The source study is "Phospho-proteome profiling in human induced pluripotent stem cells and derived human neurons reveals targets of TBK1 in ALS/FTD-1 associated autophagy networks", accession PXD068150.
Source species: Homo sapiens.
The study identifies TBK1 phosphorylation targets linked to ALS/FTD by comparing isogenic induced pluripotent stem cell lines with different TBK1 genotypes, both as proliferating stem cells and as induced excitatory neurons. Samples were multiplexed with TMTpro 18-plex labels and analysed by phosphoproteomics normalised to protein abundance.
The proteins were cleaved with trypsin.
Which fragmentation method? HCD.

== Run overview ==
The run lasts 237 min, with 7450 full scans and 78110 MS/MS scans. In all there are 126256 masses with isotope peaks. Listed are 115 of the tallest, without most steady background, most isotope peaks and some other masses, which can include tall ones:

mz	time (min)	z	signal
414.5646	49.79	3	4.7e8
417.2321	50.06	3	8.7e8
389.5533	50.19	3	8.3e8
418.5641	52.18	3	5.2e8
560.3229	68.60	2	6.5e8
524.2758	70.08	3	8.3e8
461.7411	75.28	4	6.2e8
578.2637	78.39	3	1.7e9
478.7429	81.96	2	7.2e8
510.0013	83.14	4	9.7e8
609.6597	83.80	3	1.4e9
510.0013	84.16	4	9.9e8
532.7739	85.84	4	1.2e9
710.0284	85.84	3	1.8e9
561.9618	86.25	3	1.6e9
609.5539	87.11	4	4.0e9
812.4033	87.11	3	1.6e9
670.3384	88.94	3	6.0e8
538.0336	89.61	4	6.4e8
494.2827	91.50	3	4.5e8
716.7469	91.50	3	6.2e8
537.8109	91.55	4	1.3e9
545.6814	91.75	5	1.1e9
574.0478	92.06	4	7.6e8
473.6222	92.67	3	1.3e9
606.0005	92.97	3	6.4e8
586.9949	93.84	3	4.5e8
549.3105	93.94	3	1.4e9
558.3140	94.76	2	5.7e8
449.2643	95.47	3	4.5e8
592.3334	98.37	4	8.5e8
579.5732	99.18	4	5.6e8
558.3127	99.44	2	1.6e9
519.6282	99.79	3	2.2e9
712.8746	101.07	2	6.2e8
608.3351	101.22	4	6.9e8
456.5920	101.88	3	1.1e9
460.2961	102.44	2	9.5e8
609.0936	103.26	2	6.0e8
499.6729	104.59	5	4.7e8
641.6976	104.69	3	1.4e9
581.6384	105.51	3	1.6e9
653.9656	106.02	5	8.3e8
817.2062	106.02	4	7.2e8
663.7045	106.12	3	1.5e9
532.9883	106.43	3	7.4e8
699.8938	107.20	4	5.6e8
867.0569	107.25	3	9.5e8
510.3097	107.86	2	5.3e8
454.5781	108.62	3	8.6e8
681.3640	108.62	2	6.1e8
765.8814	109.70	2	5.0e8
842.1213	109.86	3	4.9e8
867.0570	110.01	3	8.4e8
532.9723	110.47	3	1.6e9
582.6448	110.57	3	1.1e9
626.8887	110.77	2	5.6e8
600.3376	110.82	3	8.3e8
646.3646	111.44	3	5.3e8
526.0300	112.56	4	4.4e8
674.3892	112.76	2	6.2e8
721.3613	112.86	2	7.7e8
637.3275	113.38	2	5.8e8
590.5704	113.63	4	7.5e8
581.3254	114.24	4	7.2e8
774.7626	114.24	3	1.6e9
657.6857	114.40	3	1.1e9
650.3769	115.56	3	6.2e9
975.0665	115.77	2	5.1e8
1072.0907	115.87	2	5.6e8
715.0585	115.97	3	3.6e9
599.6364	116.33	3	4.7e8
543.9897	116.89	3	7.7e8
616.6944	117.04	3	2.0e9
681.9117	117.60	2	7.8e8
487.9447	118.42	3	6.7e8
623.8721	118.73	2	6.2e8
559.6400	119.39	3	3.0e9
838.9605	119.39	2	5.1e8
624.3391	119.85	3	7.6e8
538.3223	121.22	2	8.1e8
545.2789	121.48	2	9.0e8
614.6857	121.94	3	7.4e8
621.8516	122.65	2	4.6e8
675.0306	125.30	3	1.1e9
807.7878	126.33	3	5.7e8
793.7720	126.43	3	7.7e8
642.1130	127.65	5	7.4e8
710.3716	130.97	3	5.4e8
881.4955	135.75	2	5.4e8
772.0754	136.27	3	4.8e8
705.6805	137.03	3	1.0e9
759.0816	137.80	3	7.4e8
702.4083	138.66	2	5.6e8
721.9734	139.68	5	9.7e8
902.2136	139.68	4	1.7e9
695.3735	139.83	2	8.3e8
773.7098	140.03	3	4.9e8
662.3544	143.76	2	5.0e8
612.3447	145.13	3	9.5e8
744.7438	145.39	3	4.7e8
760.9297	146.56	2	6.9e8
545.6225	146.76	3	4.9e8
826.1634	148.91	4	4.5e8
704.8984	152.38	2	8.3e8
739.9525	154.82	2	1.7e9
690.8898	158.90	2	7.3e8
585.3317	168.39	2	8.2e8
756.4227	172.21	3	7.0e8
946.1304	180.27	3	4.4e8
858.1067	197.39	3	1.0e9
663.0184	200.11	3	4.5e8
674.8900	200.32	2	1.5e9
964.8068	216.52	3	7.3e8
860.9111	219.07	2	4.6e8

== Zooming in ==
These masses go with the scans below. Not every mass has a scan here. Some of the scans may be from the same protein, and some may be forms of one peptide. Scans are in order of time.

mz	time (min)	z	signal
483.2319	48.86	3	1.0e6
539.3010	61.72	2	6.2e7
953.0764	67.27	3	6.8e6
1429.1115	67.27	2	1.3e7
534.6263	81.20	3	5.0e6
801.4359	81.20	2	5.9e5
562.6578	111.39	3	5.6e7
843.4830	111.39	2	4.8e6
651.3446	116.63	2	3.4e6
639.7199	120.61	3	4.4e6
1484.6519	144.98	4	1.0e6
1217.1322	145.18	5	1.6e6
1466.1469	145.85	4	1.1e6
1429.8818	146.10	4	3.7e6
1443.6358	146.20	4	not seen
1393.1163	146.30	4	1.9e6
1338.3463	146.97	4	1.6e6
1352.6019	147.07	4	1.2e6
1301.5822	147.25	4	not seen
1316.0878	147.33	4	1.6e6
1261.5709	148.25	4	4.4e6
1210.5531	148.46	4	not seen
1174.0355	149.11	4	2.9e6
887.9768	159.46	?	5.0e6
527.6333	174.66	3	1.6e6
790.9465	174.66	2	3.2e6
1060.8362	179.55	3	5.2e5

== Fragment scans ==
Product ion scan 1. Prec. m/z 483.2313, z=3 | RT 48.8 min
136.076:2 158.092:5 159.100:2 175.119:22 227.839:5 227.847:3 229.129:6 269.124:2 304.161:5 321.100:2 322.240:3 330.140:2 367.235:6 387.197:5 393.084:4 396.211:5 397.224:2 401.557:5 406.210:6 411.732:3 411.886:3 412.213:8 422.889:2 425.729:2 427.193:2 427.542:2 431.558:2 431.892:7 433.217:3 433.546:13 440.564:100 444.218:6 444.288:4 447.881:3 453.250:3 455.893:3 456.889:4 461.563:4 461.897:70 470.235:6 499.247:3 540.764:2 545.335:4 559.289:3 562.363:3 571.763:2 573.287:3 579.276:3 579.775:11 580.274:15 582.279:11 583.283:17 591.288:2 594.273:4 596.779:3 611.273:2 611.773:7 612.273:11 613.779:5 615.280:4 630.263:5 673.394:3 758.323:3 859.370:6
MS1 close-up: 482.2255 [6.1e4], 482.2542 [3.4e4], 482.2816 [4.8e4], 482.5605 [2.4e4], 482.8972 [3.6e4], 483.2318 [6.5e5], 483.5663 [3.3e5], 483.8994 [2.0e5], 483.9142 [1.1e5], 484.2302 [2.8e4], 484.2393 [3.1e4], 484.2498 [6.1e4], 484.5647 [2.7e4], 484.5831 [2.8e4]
Top candidate: (tmtpro)-RTQC(cam)M(ox)M(ox)ER [very likely]
Labelled peaks:
  175.12 y1
  304.16 y2
  562.36 b2
  425.73 b4^2
  499.25 b5^2
  158.09 y1-NH3
  387.20 y3-CH4SO
  545.34 b2-NH3
  673.39 b3-NH3
  461.90 parent-CH4SO^3

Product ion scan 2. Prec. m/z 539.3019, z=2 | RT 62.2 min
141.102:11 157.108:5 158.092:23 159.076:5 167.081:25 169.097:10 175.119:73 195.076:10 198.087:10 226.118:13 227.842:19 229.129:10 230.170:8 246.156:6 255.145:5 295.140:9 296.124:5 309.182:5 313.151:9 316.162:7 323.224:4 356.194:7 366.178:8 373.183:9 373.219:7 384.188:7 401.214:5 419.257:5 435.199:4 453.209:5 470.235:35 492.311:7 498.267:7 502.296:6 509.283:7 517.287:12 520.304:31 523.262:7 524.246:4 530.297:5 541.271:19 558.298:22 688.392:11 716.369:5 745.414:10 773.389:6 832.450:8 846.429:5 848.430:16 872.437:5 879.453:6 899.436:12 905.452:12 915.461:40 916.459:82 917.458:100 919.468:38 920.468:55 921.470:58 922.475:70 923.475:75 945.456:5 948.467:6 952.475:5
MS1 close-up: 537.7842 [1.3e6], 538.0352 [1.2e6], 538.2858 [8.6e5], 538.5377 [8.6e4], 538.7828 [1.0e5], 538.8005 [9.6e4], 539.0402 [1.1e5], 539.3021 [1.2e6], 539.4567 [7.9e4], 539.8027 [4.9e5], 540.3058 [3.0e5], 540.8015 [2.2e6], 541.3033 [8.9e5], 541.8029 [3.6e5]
Top candidate: (tmtpro)-GGTPAGSAR [near certain]
Labelled peaks:
  175.12 y1
  246.16 y2
  558.30 y6
  716.37 y8
  419.26 b2
  520.30 b3
  688.39 b5
  745.41 b6
  832.45 b7
  157.11 y1-H2O
  158.09 y1-NH3
  229.13 y2-NH3
  316.16 y3-NH3
  373.18 y4-NH3
  541.27 y6-NH3
  502.30 b3-H2O
  492.31 a3
  530.30 parent-H2O^2
  226.12 int(PAG)
  313.15 int(PAGS)
  384.19 int(PAGSA)

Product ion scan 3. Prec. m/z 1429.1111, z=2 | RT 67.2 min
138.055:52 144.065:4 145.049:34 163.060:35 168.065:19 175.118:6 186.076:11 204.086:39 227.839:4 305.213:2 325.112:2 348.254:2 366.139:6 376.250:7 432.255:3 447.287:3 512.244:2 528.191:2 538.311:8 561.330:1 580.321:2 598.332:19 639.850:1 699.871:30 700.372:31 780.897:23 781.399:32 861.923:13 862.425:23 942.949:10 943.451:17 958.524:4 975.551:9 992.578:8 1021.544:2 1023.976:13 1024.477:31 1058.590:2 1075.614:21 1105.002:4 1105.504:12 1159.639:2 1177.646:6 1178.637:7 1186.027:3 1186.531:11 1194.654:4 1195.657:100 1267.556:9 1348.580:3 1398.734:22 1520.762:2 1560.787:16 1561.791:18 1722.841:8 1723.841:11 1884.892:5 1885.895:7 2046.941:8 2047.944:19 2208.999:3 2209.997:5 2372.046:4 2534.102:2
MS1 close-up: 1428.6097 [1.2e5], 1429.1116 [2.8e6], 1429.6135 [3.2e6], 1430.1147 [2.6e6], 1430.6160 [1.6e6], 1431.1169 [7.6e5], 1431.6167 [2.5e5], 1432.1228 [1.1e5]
Top candidate: (tmtpro)-AAN(HexNAc2Hex9)GSLR [very likely]
Labelled peaks:
  175.12 y1
  432.26 y4
  376.25 b1
  447.29 b2
  561.33 b3
  348.25 a1
  138.06 HexNAc fragment oxonium
  144.07 HexNAc fragment oxonium
  168.07 HexNAc-2H2O oxonium
  186.08 HexNAc-H2O oxonium
  204.09 HexNAc oxonium
  366.14 HexHexNAc oxonium
  528.19 Hex2HexNAc oxonium
  598.33 Y1^2
  699.87 Y2^2
  780.90 Y3^2
  861.92 Y4^2
  942.95 Y5^2
  992.58 Y0
  1195.66 Y1
  1398.73 Y2
  1560.79 Y3
  1722.84 Y4
  1884.89 Y5
  305.21 intact tag
  700.37 Y2^2 13C
  781.40 Y3^2 13C
  862.43 Y4^2 13C
  943.45 Y5^2 13C
  1561.79 Y3 13C
  1723.84 Y4 13C
  1885.90 Y5 13C

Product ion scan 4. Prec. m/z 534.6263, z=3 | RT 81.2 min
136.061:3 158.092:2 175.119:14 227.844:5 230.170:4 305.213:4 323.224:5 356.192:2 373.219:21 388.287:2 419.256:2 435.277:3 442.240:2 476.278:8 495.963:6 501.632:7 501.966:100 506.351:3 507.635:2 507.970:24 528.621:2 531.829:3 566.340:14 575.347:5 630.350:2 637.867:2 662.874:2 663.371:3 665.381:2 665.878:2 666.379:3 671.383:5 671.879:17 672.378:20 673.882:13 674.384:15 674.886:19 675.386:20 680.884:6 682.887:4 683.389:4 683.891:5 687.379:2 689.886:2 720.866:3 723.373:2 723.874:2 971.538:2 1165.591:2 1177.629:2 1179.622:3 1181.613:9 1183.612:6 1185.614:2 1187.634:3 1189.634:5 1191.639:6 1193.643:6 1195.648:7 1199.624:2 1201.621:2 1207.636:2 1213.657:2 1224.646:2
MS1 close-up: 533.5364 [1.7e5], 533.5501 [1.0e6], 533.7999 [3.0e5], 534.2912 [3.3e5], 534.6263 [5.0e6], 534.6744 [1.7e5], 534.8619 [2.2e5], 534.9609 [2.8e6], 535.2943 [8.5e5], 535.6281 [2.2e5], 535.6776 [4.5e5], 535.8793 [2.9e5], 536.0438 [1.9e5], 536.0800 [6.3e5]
Top candidate: (tmtpro)-GGGPGK(tmtpro)S(ph)PTR [near certain]
Labelled peaks:
  175.12 y1
  373.22 y3
  1183.61 y8
  419.26 b2
  476.28 b3
  630.35 b5
  531.83 b6^2
  158.09 y1-NH3
  356.19 y3-NH3
  442.24 y4-H3PO4
  1165.59 y8-H2O
  566.34 b7-H3PO4^2
  501.97 parent-H3PO4^3
  528.62 parent-H2O^3
  305.21 intact tag

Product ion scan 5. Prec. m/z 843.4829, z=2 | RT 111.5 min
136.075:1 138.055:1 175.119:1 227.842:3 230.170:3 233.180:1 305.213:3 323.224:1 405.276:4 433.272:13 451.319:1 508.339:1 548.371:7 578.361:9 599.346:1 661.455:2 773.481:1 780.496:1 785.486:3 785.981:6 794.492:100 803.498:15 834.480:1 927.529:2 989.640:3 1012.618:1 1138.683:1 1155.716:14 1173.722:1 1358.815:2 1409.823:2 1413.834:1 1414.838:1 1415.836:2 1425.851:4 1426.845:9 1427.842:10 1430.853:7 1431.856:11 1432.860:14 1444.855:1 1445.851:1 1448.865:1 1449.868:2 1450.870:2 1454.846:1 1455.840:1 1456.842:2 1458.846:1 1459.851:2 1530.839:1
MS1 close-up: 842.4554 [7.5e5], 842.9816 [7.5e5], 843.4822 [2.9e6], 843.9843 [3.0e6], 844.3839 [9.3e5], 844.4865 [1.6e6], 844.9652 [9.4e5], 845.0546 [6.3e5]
Top candidate: (tmtpro)-QPS(ph)ATRLPK(tmtpro) [near certain]
Labelled peaks:
  451.32 y1
  548.37 y2
  661.46 y3
  989.64 y6
  433.27 b1
  1155.72 y8-H3PO4
  578.36 y8-H3PO4^2
  599.35 b3-H3PO4
  927.53 b6-H3PO4
  405.28 a1
  794.49 parent-H3PO4^2
  834.48 parent-H2O^2
  305.21 intact tag

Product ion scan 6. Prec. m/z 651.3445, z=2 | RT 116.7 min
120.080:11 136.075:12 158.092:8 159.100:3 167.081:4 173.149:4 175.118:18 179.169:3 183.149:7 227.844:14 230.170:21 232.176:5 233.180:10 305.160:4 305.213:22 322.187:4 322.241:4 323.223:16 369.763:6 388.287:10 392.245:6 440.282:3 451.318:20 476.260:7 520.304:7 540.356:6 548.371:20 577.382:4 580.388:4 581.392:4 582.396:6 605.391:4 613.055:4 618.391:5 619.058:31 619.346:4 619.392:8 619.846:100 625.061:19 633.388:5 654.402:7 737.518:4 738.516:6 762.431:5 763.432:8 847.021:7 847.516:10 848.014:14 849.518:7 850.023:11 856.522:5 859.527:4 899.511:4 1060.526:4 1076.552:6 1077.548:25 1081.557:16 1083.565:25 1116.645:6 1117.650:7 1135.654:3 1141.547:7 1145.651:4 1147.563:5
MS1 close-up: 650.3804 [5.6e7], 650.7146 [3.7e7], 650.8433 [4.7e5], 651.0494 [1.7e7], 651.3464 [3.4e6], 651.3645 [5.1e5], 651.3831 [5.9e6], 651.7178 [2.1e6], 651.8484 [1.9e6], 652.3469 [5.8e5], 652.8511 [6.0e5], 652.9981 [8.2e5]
Top candidate: (tmtpro)-SQIEAM(ox)FR [very likely]
Labelled peaks:
  175.12 y1
  322.19 y2
  392.25 b1
  520.30 b2
  633.39 b3
  762.43 b4
  158.09 y1-NH3
  305.16 y2-NH3
  476.26 y4-CH4SO
  605.39 a3
  619.35 parent-CH4SO^2
  120.08 imm. F
  305.21 intact tag

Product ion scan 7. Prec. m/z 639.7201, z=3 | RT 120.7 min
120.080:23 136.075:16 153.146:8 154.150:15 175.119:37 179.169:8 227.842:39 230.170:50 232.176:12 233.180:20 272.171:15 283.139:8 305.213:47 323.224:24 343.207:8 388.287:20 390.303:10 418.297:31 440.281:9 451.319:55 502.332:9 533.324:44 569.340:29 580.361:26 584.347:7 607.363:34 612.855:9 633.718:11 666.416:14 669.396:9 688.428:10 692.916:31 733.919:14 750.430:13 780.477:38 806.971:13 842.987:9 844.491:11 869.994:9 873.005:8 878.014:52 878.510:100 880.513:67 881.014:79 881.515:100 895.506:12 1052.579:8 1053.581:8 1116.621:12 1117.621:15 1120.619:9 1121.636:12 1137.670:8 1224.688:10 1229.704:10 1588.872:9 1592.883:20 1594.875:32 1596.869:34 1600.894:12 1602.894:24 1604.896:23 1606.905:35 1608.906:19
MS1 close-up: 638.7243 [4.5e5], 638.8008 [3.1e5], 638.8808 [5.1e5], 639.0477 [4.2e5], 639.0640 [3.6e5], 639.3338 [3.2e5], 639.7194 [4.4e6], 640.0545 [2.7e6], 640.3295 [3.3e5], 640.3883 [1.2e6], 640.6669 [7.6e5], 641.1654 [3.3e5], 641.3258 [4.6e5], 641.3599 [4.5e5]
Top candidate: (tmtpro)-IN(deam)GK(tmtpro)DSIEK(tmtpro) [near certain]
Labelled peaks:
  451.32 y1
  580.36 y2
  780.48 y4
  895.51 y5
  692.92 y7^2
  750.43 y8^2
  418.30 b1
  533.32 b2
  1137.67 b5
  569.34 b5^2
  612.86 b6^2
  669.40 b7^2
  733.92 b8^2
  390.30 a1
  633.72 parent-H2O^3
  305.21 intact tag

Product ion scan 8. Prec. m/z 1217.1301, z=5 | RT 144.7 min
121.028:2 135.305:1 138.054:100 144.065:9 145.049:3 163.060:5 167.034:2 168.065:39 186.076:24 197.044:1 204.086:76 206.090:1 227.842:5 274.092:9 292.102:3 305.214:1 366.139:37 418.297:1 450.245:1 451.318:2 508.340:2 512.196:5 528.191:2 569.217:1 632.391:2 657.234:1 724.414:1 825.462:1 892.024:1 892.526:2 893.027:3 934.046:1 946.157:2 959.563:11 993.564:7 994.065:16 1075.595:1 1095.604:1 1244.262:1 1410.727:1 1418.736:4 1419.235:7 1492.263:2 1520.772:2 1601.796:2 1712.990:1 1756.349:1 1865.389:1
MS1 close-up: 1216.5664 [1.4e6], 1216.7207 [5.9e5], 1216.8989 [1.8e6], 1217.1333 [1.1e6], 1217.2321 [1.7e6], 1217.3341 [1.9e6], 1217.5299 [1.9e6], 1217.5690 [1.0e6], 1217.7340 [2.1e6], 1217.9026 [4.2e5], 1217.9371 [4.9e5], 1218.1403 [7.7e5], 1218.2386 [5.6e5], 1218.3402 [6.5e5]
Top candidate: unassigned

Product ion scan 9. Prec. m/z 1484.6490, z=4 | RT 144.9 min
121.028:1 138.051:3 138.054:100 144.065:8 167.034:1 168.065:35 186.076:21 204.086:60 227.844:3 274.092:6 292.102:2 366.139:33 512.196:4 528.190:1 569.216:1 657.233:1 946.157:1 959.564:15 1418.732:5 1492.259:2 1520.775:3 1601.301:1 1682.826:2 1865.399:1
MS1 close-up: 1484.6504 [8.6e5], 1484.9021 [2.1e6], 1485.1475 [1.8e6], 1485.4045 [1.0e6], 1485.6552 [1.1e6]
Top candidate: unidentified

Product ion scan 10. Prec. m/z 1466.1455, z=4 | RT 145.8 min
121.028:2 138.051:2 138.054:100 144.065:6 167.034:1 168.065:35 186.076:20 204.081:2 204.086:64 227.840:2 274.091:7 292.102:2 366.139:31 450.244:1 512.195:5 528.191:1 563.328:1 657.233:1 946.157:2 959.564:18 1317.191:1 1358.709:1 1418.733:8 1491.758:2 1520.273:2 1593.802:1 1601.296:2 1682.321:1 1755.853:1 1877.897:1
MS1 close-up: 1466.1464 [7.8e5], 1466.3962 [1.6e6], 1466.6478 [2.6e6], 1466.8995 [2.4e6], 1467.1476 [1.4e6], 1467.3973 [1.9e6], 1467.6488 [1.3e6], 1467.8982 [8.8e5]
Top candidate: none found

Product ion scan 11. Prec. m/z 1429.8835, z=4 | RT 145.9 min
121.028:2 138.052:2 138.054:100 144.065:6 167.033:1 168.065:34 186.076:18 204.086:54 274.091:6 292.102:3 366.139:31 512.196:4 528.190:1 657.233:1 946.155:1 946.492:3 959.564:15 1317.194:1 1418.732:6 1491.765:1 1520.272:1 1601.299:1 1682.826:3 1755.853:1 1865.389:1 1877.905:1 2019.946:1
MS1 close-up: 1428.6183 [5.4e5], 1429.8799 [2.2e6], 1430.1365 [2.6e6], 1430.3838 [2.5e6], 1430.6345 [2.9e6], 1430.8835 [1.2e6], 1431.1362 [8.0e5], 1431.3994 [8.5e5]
Top candidate: unknown

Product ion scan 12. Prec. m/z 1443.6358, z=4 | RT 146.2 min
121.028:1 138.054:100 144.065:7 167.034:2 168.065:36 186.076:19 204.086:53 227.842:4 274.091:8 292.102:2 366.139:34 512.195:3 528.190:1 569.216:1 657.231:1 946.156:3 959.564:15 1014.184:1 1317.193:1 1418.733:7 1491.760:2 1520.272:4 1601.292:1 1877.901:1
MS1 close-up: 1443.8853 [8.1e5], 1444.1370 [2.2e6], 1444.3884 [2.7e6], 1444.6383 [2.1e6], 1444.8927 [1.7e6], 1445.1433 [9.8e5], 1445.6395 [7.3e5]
Top candidate: no peptide assigned

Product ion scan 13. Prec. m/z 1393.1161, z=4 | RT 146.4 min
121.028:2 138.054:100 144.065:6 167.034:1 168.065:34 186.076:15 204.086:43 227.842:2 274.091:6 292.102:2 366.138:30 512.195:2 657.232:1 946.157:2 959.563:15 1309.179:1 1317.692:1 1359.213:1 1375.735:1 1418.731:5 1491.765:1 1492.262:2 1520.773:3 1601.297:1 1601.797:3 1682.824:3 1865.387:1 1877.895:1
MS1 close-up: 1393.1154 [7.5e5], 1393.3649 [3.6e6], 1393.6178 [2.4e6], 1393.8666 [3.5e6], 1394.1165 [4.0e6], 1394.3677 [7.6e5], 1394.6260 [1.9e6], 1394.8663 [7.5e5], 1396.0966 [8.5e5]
Top candidate: unidentified

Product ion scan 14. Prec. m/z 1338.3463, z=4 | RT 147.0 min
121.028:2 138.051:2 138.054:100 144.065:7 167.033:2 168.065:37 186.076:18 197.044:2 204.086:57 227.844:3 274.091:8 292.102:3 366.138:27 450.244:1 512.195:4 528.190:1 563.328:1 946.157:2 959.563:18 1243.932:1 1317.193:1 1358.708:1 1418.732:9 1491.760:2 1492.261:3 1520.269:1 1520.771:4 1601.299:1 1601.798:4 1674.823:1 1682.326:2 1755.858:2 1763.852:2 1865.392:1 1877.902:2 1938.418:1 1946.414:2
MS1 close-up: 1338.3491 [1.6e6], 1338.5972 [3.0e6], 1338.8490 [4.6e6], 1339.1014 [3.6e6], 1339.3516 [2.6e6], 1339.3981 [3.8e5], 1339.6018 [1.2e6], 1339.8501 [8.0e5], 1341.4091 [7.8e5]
Top candidate: no reliable match

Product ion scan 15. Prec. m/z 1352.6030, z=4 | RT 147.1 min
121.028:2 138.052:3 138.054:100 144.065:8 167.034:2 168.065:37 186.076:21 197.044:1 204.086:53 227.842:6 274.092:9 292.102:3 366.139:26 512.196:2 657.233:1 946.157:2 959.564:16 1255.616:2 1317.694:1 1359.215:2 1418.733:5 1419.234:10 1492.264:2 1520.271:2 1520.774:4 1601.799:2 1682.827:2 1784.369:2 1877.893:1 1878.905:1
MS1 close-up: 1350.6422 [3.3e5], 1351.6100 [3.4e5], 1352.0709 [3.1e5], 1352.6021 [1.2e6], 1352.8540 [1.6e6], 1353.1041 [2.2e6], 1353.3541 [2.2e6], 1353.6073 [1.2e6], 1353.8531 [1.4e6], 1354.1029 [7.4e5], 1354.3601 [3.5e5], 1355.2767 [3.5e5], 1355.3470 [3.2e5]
Top candidate: no reliable match

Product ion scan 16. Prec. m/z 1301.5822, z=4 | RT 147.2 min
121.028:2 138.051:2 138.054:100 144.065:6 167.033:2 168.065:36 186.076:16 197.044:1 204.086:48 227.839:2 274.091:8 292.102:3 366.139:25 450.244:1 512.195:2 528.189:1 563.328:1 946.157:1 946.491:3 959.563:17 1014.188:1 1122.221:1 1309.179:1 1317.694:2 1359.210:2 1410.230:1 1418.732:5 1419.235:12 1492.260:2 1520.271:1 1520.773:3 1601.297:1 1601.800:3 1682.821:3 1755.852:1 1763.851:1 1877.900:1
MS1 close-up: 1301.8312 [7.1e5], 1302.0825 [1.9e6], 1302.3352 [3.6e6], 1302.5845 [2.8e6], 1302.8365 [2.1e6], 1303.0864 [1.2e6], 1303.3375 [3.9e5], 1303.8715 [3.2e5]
Top candidate: none found

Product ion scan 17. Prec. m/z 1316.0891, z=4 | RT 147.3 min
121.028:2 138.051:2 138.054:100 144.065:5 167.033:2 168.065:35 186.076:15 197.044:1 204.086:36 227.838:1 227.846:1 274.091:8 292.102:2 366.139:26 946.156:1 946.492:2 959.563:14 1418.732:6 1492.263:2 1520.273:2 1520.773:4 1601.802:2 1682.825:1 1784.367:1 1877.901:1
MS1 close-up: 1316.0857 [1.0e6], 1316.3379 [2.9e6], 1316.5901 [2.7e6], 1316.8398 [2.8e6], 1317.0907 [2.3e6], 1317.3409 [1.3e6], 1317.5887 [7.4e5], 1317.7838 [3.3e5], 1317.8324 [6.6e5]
Top candidate: no confident match

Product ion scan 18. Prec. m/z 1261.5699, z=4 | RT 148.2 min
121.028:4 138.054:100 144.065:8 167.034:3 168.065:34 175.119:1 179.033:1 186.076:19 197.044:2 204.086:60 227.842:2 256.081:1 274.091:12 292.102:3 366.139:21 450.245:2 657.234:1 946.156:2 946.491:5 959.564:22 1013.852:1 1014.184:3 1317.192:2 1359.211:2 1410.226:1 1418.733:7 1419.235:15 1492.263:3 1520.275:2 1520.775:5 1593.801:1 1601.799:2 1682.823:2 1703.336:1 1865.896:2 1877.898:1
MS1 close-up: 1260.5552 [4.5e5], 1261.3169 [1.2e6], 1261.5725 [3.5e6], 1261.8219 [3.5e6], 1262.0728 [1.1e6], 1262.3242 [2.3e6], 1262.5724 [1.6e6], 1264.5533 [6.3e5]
Top candidate: unidentified

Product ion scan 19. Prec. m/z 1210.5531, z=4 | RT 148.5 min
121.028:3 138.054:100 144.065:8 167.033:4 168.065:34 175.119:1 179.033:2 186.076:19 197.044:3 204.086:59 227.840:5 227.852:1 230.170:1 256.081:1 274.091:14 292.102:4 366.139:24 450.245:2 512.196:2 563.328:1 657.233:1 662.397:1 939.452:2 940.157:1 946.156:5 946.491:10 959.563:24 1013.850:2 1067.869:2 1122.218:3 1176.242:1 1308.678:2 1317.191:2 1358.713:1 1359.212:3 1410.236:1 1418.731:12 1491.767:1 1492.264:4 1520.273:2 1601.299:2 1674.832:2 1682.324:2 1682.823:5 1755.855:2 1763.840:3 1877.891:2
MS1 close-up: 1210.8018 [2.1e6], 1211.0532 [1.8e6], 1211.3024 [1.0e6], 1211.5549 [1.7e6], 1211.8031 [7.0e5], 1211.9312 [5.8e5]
Top candidate: (tmtpro)-SSC(cam)GK(tmtpro)ENTSDPSLVIAFGR carrying about 2206 Da of N-glycan of unsettled composition [very likely]
Labelled peaks:
  175.12 y1
  450.25 y4
  563.33 y5
  662.40 y6
  959.56 y9
  1674.83 b10
  1358.71 y13-H2O
  138.05 HexNAc fragment oxonium
  144.07 HexNAc fragment oxonium
  168.07 HexNAc-2H2O oxonium
  186.08 HexNAc-H2O oxonium
  204.09 HexNAc oxonium
  274.09 NeuAc-H2O oxonium
  292.10 NeuAc oxonium
  366.14 HexHexNAc oxonium
  512.20 HexHexNAcFuc oxonium
  657.23 HexHexNAcNeuAc oxonium
  946.16 Y1^3
  1013.85 Y2^3
  1067.87 Y3^3
  1317.19 Y0^2
  1418.73 Y1^2
  1491.77 Y1+Fuc^2
  1520.27 Y2^2
  1601.30 Y3^2
  1682.32 Y4^2
  946.49 Y1^3 13C
  1492.26 Y1+Fuc^2 13C
  1682.82 Y4^2 13C

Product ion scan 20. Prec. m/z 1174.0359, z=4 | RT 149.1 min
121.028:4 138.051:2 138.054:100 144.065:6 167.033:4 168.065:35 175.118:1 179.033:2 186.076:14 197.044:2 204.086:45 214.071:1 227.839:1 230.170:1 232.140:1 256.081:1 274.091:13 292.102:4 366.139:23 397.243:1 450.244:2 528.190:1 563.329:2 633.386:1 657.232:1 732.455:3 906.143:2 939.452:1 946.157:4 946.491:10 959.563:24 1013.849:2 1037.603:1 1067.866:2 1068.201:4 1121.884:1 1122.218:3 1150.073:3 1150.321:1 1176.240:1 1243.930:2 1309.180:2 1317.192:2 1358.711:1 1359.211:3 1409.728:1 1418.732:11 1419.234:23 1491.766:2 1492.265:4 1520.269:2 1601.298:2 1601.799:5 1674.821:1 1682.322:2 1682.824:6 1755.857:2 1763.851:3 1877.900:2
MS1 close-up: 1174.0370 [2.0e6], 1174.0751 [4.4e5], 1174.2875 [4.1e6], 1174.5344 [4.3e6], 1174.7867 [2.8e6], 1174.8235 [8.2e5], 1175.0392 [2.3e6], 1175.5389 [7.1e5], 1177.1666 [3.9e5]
Top candidate: (tmtpro)-SSC(cam)GK(tmtpro)EN(HexNAc4Hex5Fuc1NeuAc1)TSDPSLVIAFGR [very likely]
Labelled peaks:
  175.12 y1
  232.14 y2
  450.24 y4
  563.33 y5
  959.56 y9
  1674.82 b10
  1358.71 y13-H2O
  138.05 HexNAc fragment oxonium
  144.07 HexNAc fragment oxonium
  168.07 HexNAc-2H2O oxonium
  186.08 HexNAc-H2O oxonium
  204.09 HexNAc oxonium
  274.09 NeuAc-H2O oxonium
  292.10 NeuAc oxonium
  366.14 HexHexNAc oxonium
  528.19 Hex2HexNAc oxonium
  657.23 HexHexNAcNeuAc oxonium
  946.16 Y1^3
  1013.85 Y2^3
  1067.87 Y3^3
  1121.88 Y4^3
  1317.19 Y0^2
  1418.73 Y1^2
  1491.77 Y1+Fuc^2
  1520.27 Y2^2
  1601.30 Y3^2
  1682.32 Y4^2
  397.24 int(PSLV)
  946.49 Y1^3 13C
  1068.20 Y3^3 13C
  1122.22 Y4^3 13C
  1419.23 Y1^2 13C
  1492.27 Y1+Fuc^2 13C
  1601.80 Y3^2 13C
  1682.82 Y4^2 13C

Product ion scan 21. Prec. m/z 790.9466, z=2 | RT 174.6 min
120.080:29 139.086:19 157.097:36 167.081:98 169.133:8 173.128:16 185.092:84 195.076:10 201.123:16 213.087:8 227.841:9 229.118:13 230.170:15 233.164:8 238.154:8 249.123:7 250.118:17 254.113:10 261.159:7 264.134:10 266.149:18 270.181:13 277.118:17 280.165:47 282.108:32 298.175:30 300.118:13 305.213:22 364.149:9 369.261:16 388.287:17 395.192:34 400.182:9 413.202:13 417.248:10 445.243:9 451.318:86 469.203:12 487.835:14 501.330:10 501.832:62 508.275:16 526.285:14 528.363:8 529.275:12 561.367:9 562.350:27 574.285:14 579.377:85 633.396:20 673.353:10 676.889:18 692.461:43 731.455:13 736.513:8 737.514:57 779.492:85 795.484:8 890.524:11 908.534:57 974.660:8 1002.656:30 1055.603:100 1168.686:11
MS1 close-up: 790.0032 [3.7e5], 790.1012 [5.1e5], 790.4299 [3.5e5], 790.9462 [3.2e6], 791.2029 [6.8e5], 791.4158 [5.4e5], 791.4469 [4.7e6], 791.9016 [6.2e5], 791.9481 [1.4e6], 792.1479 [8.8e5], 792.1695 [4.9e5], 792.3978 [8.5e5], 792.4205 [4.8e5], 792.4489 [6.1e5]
Top candidate: LDPSIFESLQK(tmtpro) [near certain]
Labelled peaks:
  451.32 y1
  579.38 y2
  692.46 y3
  779.49 y4
  908.53 y5
  1055.60 y6
  1168.69 y7
  676.89 y9^2
  229.12 b2
  413.20 b4
  526.29 b5
  673.35 b6
  561.37 y2-H2O
  562.35 y2-NH3
  890.52 y5-H2O
  395.19 b4-H2O
  508.28 b5-H2O
  201.12 a2
  298.18 a3
  157.10 int(PS-CO)
  167.08 int(PS-H2O)
  185.09 int(PS)
  213.09 int(DP)
  233.16 int(IF-CO)
  249.12 int(FE-CO)
  261.16 int(IF)
  277.12 int(FE)
  282.11 int(DPS-H2O)
  300.12 int(DPS)
  364.15 int(FES)
  445.24 int(PSIF)
  574.29 int(PSIFE)
  120.08 imm. F
  305.21 intact tag

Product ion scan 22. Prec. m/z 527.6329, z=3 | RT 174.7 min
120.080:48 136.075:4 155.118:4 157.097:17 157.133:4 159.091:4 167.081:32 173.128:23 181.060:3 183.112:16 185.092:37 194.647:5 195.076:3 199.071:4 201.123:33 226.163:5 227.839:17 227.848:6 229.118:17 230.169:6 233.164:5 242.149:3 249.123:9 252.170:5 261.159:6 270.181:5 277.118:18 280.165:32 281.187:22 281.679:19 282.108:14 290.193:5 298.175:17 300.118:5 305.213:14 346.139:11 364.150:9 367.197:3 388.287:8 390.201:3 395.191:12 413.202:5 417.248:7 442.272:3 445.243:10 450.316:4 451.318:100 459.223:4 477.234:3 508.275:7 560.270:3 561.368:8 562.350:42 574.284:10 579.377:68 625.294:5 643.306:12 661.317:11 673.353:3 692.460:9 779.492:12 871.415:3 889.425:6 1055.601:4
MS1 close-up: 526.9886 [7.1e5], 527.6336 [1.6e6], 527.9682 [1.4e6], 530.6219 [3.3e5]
Same neutral mass as scan 21, in a different charge state and at about the same time. The peaks in common include that scan's b2, b4, b6, y1, y2, y3, y4 and y6.
Top candidate: LDPSIFESLQK(tmtpro) [near certain]
Labelled peaks:
  451.32 y1
  226.16 y1^2
  579.38 y2
  290.19 y2^2
  692.46 y3
  779.49 y4
  1055.60 y6
  229.12 b2
  413.20 b4
  673.35 b6
  889.43 b8
  561.37 y2-H2O
  562.35 y2-NH3
  281.68 y2-NH3^2
  395.19 b4-H2O
  508.28 b5-H2O
  871.42 b8-H2O
  201.12 a2
  298.18 a3
  157.10 int(PS-CO)
  167.08 int(PS-H2O)
  185.09 int(PS)
  233.16 int(IF-CO)
  242.15 int(LQ)
  249.12 int(FE-CO)
  261.16 int(IF)
  277.12 int(FE)
  282.11 int(DPS-H2O)
  300.12 int(DPS)
  346.14 int(FES-H2O)
  364.15 int(FES)
  390.20 int(IFE)
  445.24 int(PSIF)
  477.23 int(SIFE)
  574.28 int(PSIFE)
  661.32 int(PSIFES)
  120.08 imm. F
  305.21 intact tag

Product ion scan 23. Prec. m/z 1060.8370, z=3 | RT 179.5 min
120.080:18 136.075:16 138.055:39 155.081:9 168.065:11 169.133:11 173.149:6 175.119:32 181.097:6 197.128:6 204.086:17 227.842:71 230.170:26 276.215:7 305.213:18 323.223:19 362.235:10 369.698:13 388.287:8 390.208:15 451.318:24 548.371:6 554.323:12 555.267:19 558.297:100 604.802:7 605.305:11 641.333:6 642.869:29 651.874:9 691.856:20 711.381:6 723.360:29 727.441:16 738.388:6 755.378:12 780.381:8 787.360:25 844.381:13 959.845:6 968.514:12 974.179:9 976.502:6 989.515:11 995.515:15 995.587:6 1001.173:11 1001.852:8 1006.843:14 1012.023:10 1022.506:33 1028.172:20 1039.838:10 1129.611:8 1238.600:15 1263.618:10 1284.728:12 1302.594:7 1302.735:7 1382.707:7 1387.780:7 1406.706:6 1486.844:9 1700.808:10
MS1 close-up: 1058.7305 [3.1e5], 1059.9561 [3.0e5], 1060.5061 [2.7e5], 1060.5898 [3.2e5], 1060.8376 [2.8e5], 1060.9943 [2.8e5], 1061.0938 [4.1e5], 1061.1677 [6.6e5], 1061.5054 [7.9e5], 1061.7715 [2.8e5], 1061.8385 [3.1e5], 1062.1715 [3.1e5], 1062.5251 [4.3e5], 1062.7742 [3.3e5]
Top candidate: (tmtpro)-GM(ox)YDGPVFDLTTT(ph)PK(tmtpro)GGT(ph)PAGSAR [toss-up]; alternatively (tmtpro)-GM(ox)YDGPVFDLT(ph)TTPK(tmtpro)GGT(ph)PAGSAR [long shot]
Positional isomers that this scan does not fully resolve.
Labelled peaks, taking the likeliest candidate:
  175.12 y1
  390.21 y4
  558.30 y6
  1382.71 y11
  691.86 y11^2
  362.24 b1
  787.36 b4
  844.38 b5
  1302.59 b9
  641.33 y7-H3PO4
  755.38 y9-H3PO4
  1284.73 y11-H3PO4
  642.87 y11-H3PO4^2
  723.36 b4-CH4SO
  780.38 b5-CH4SO
  976.50 b7-CH4SO
  1238.60 b9-CH4SO
  1700.81 b13-H3PO4
  1028.17 parent-H3PO4^3
  120.08 imm. F
  136.08 imm. Y
  305.21 intact tag

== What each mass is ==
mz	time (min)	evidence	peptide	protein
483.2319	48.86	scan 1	(tmtpro)-RTQC(cam)M(ox)M(ox)ER	URB2
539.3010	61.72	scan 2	(tmtpro)-GGTPAGSAR	DPYSL3
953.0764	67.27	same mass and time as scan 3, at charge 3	(tmtpro)-AAN(HexNAc2Hex9)GSLR	LAMP1
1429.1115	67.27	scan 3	(tmtpro)-AAN(HexNAc2Hex9)GSLR	LAMP1
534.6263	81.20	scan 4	(tmtpro)-GGGPGK(tmtpro)S(ph)PTR	MZT2B
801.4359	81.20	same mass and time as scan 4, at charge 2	(tmtpro)-GGGPGK(tmtpro)S(ph)PTR	MZT2B
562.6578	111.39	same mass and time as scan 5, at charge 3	(tmtpro)-QPS(ph)ATRLPK(tmtpro)	MZT2B (or a close relative)
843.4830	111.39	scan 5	(tmtpro)-QPS(ph)ATRLPK(tmtpro)	MZT2B (or a close relative)
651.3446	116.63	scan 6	(tmtpro)-SQIEAM(ox)FR	URB2
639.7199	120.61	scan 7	(tmtpro)-IN(deam)GK(tmtpro)DSIEK(tmtpro)	RUVBL1
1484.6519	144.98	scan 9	unlabelled	-
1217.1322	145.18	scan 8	unlabelled	-
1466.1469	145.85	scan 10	unlabelled	-
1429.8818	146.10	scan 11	unlabelled	-
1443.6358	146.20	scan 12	unlabelled	-
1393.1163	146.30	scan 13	unlabelled	-
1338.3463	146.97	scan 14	unlabelled	-
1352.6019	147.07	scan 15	unlabelled	-
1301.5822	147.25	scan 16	unlabelled	-
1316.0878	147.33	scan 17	unlabelled	-
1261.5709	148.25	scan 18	unlabelled	-
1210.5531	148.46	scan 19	(tmtpro)-SSC(cam)GK(tmtpro)ENTSDPSLVIAFGR carrying about 2206 Da of N-glycan of unsettled composition	LAMP1
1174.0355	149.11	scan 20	(tmtpro)-SSC(cam)GK(tmtpro)EN(HexNAc4Hex5Fuc1NeuAc1)TSDPSLVIAFGR	LAMP1
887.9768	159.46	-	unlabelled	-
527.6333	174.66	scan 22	LDPSIFESLQK(tmtpro)	RUVBL1
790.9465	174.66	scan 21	LDPSIFESLQK(tmtpro)	RUVBL1
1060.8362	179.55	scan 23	(tmtpro)-GM(ox)YDGPVFDLTTT(ph)PK(tmtpro)GGT(ph)PAGSAR (site uncertain)	DPYSL3

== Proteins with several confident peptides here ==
- Scans 1 and 6: 2 peptides of Unhealthy ribosome biogenesis protein 2 homolog (URB2, Q14146). These scans cover residues 235-242 and 567-574 of its 1524 residues.
- Scans 2 and 23: 2 peptides of Dihydropyrimidinase-related protein 3 (DPYSL3, Q14195). These scans cover residues 497-520 of its 570 residues.
- Scans 3, 19 and 20: 2 peptides of Lysosome-associated membrane glycoprotein 1 (LAMP1, P11279). These scans cover residues 78-96 and 320-326 of its 417 residues.
- Scans 4 and 5: 2 peptides of Mitotic-spindle organizing protein 2B (MZT2B, Q6NZ67). These scans cover residues 137-155 of its 158 residues. 1 of the peptides could also come from a close relative.
- Scans 7, 21 and 22: 2 peptides of RuvB-like 1 (RUVBL1, Q9Y265). These scans cover residues 172-182 and 419-427 of its 456 residues.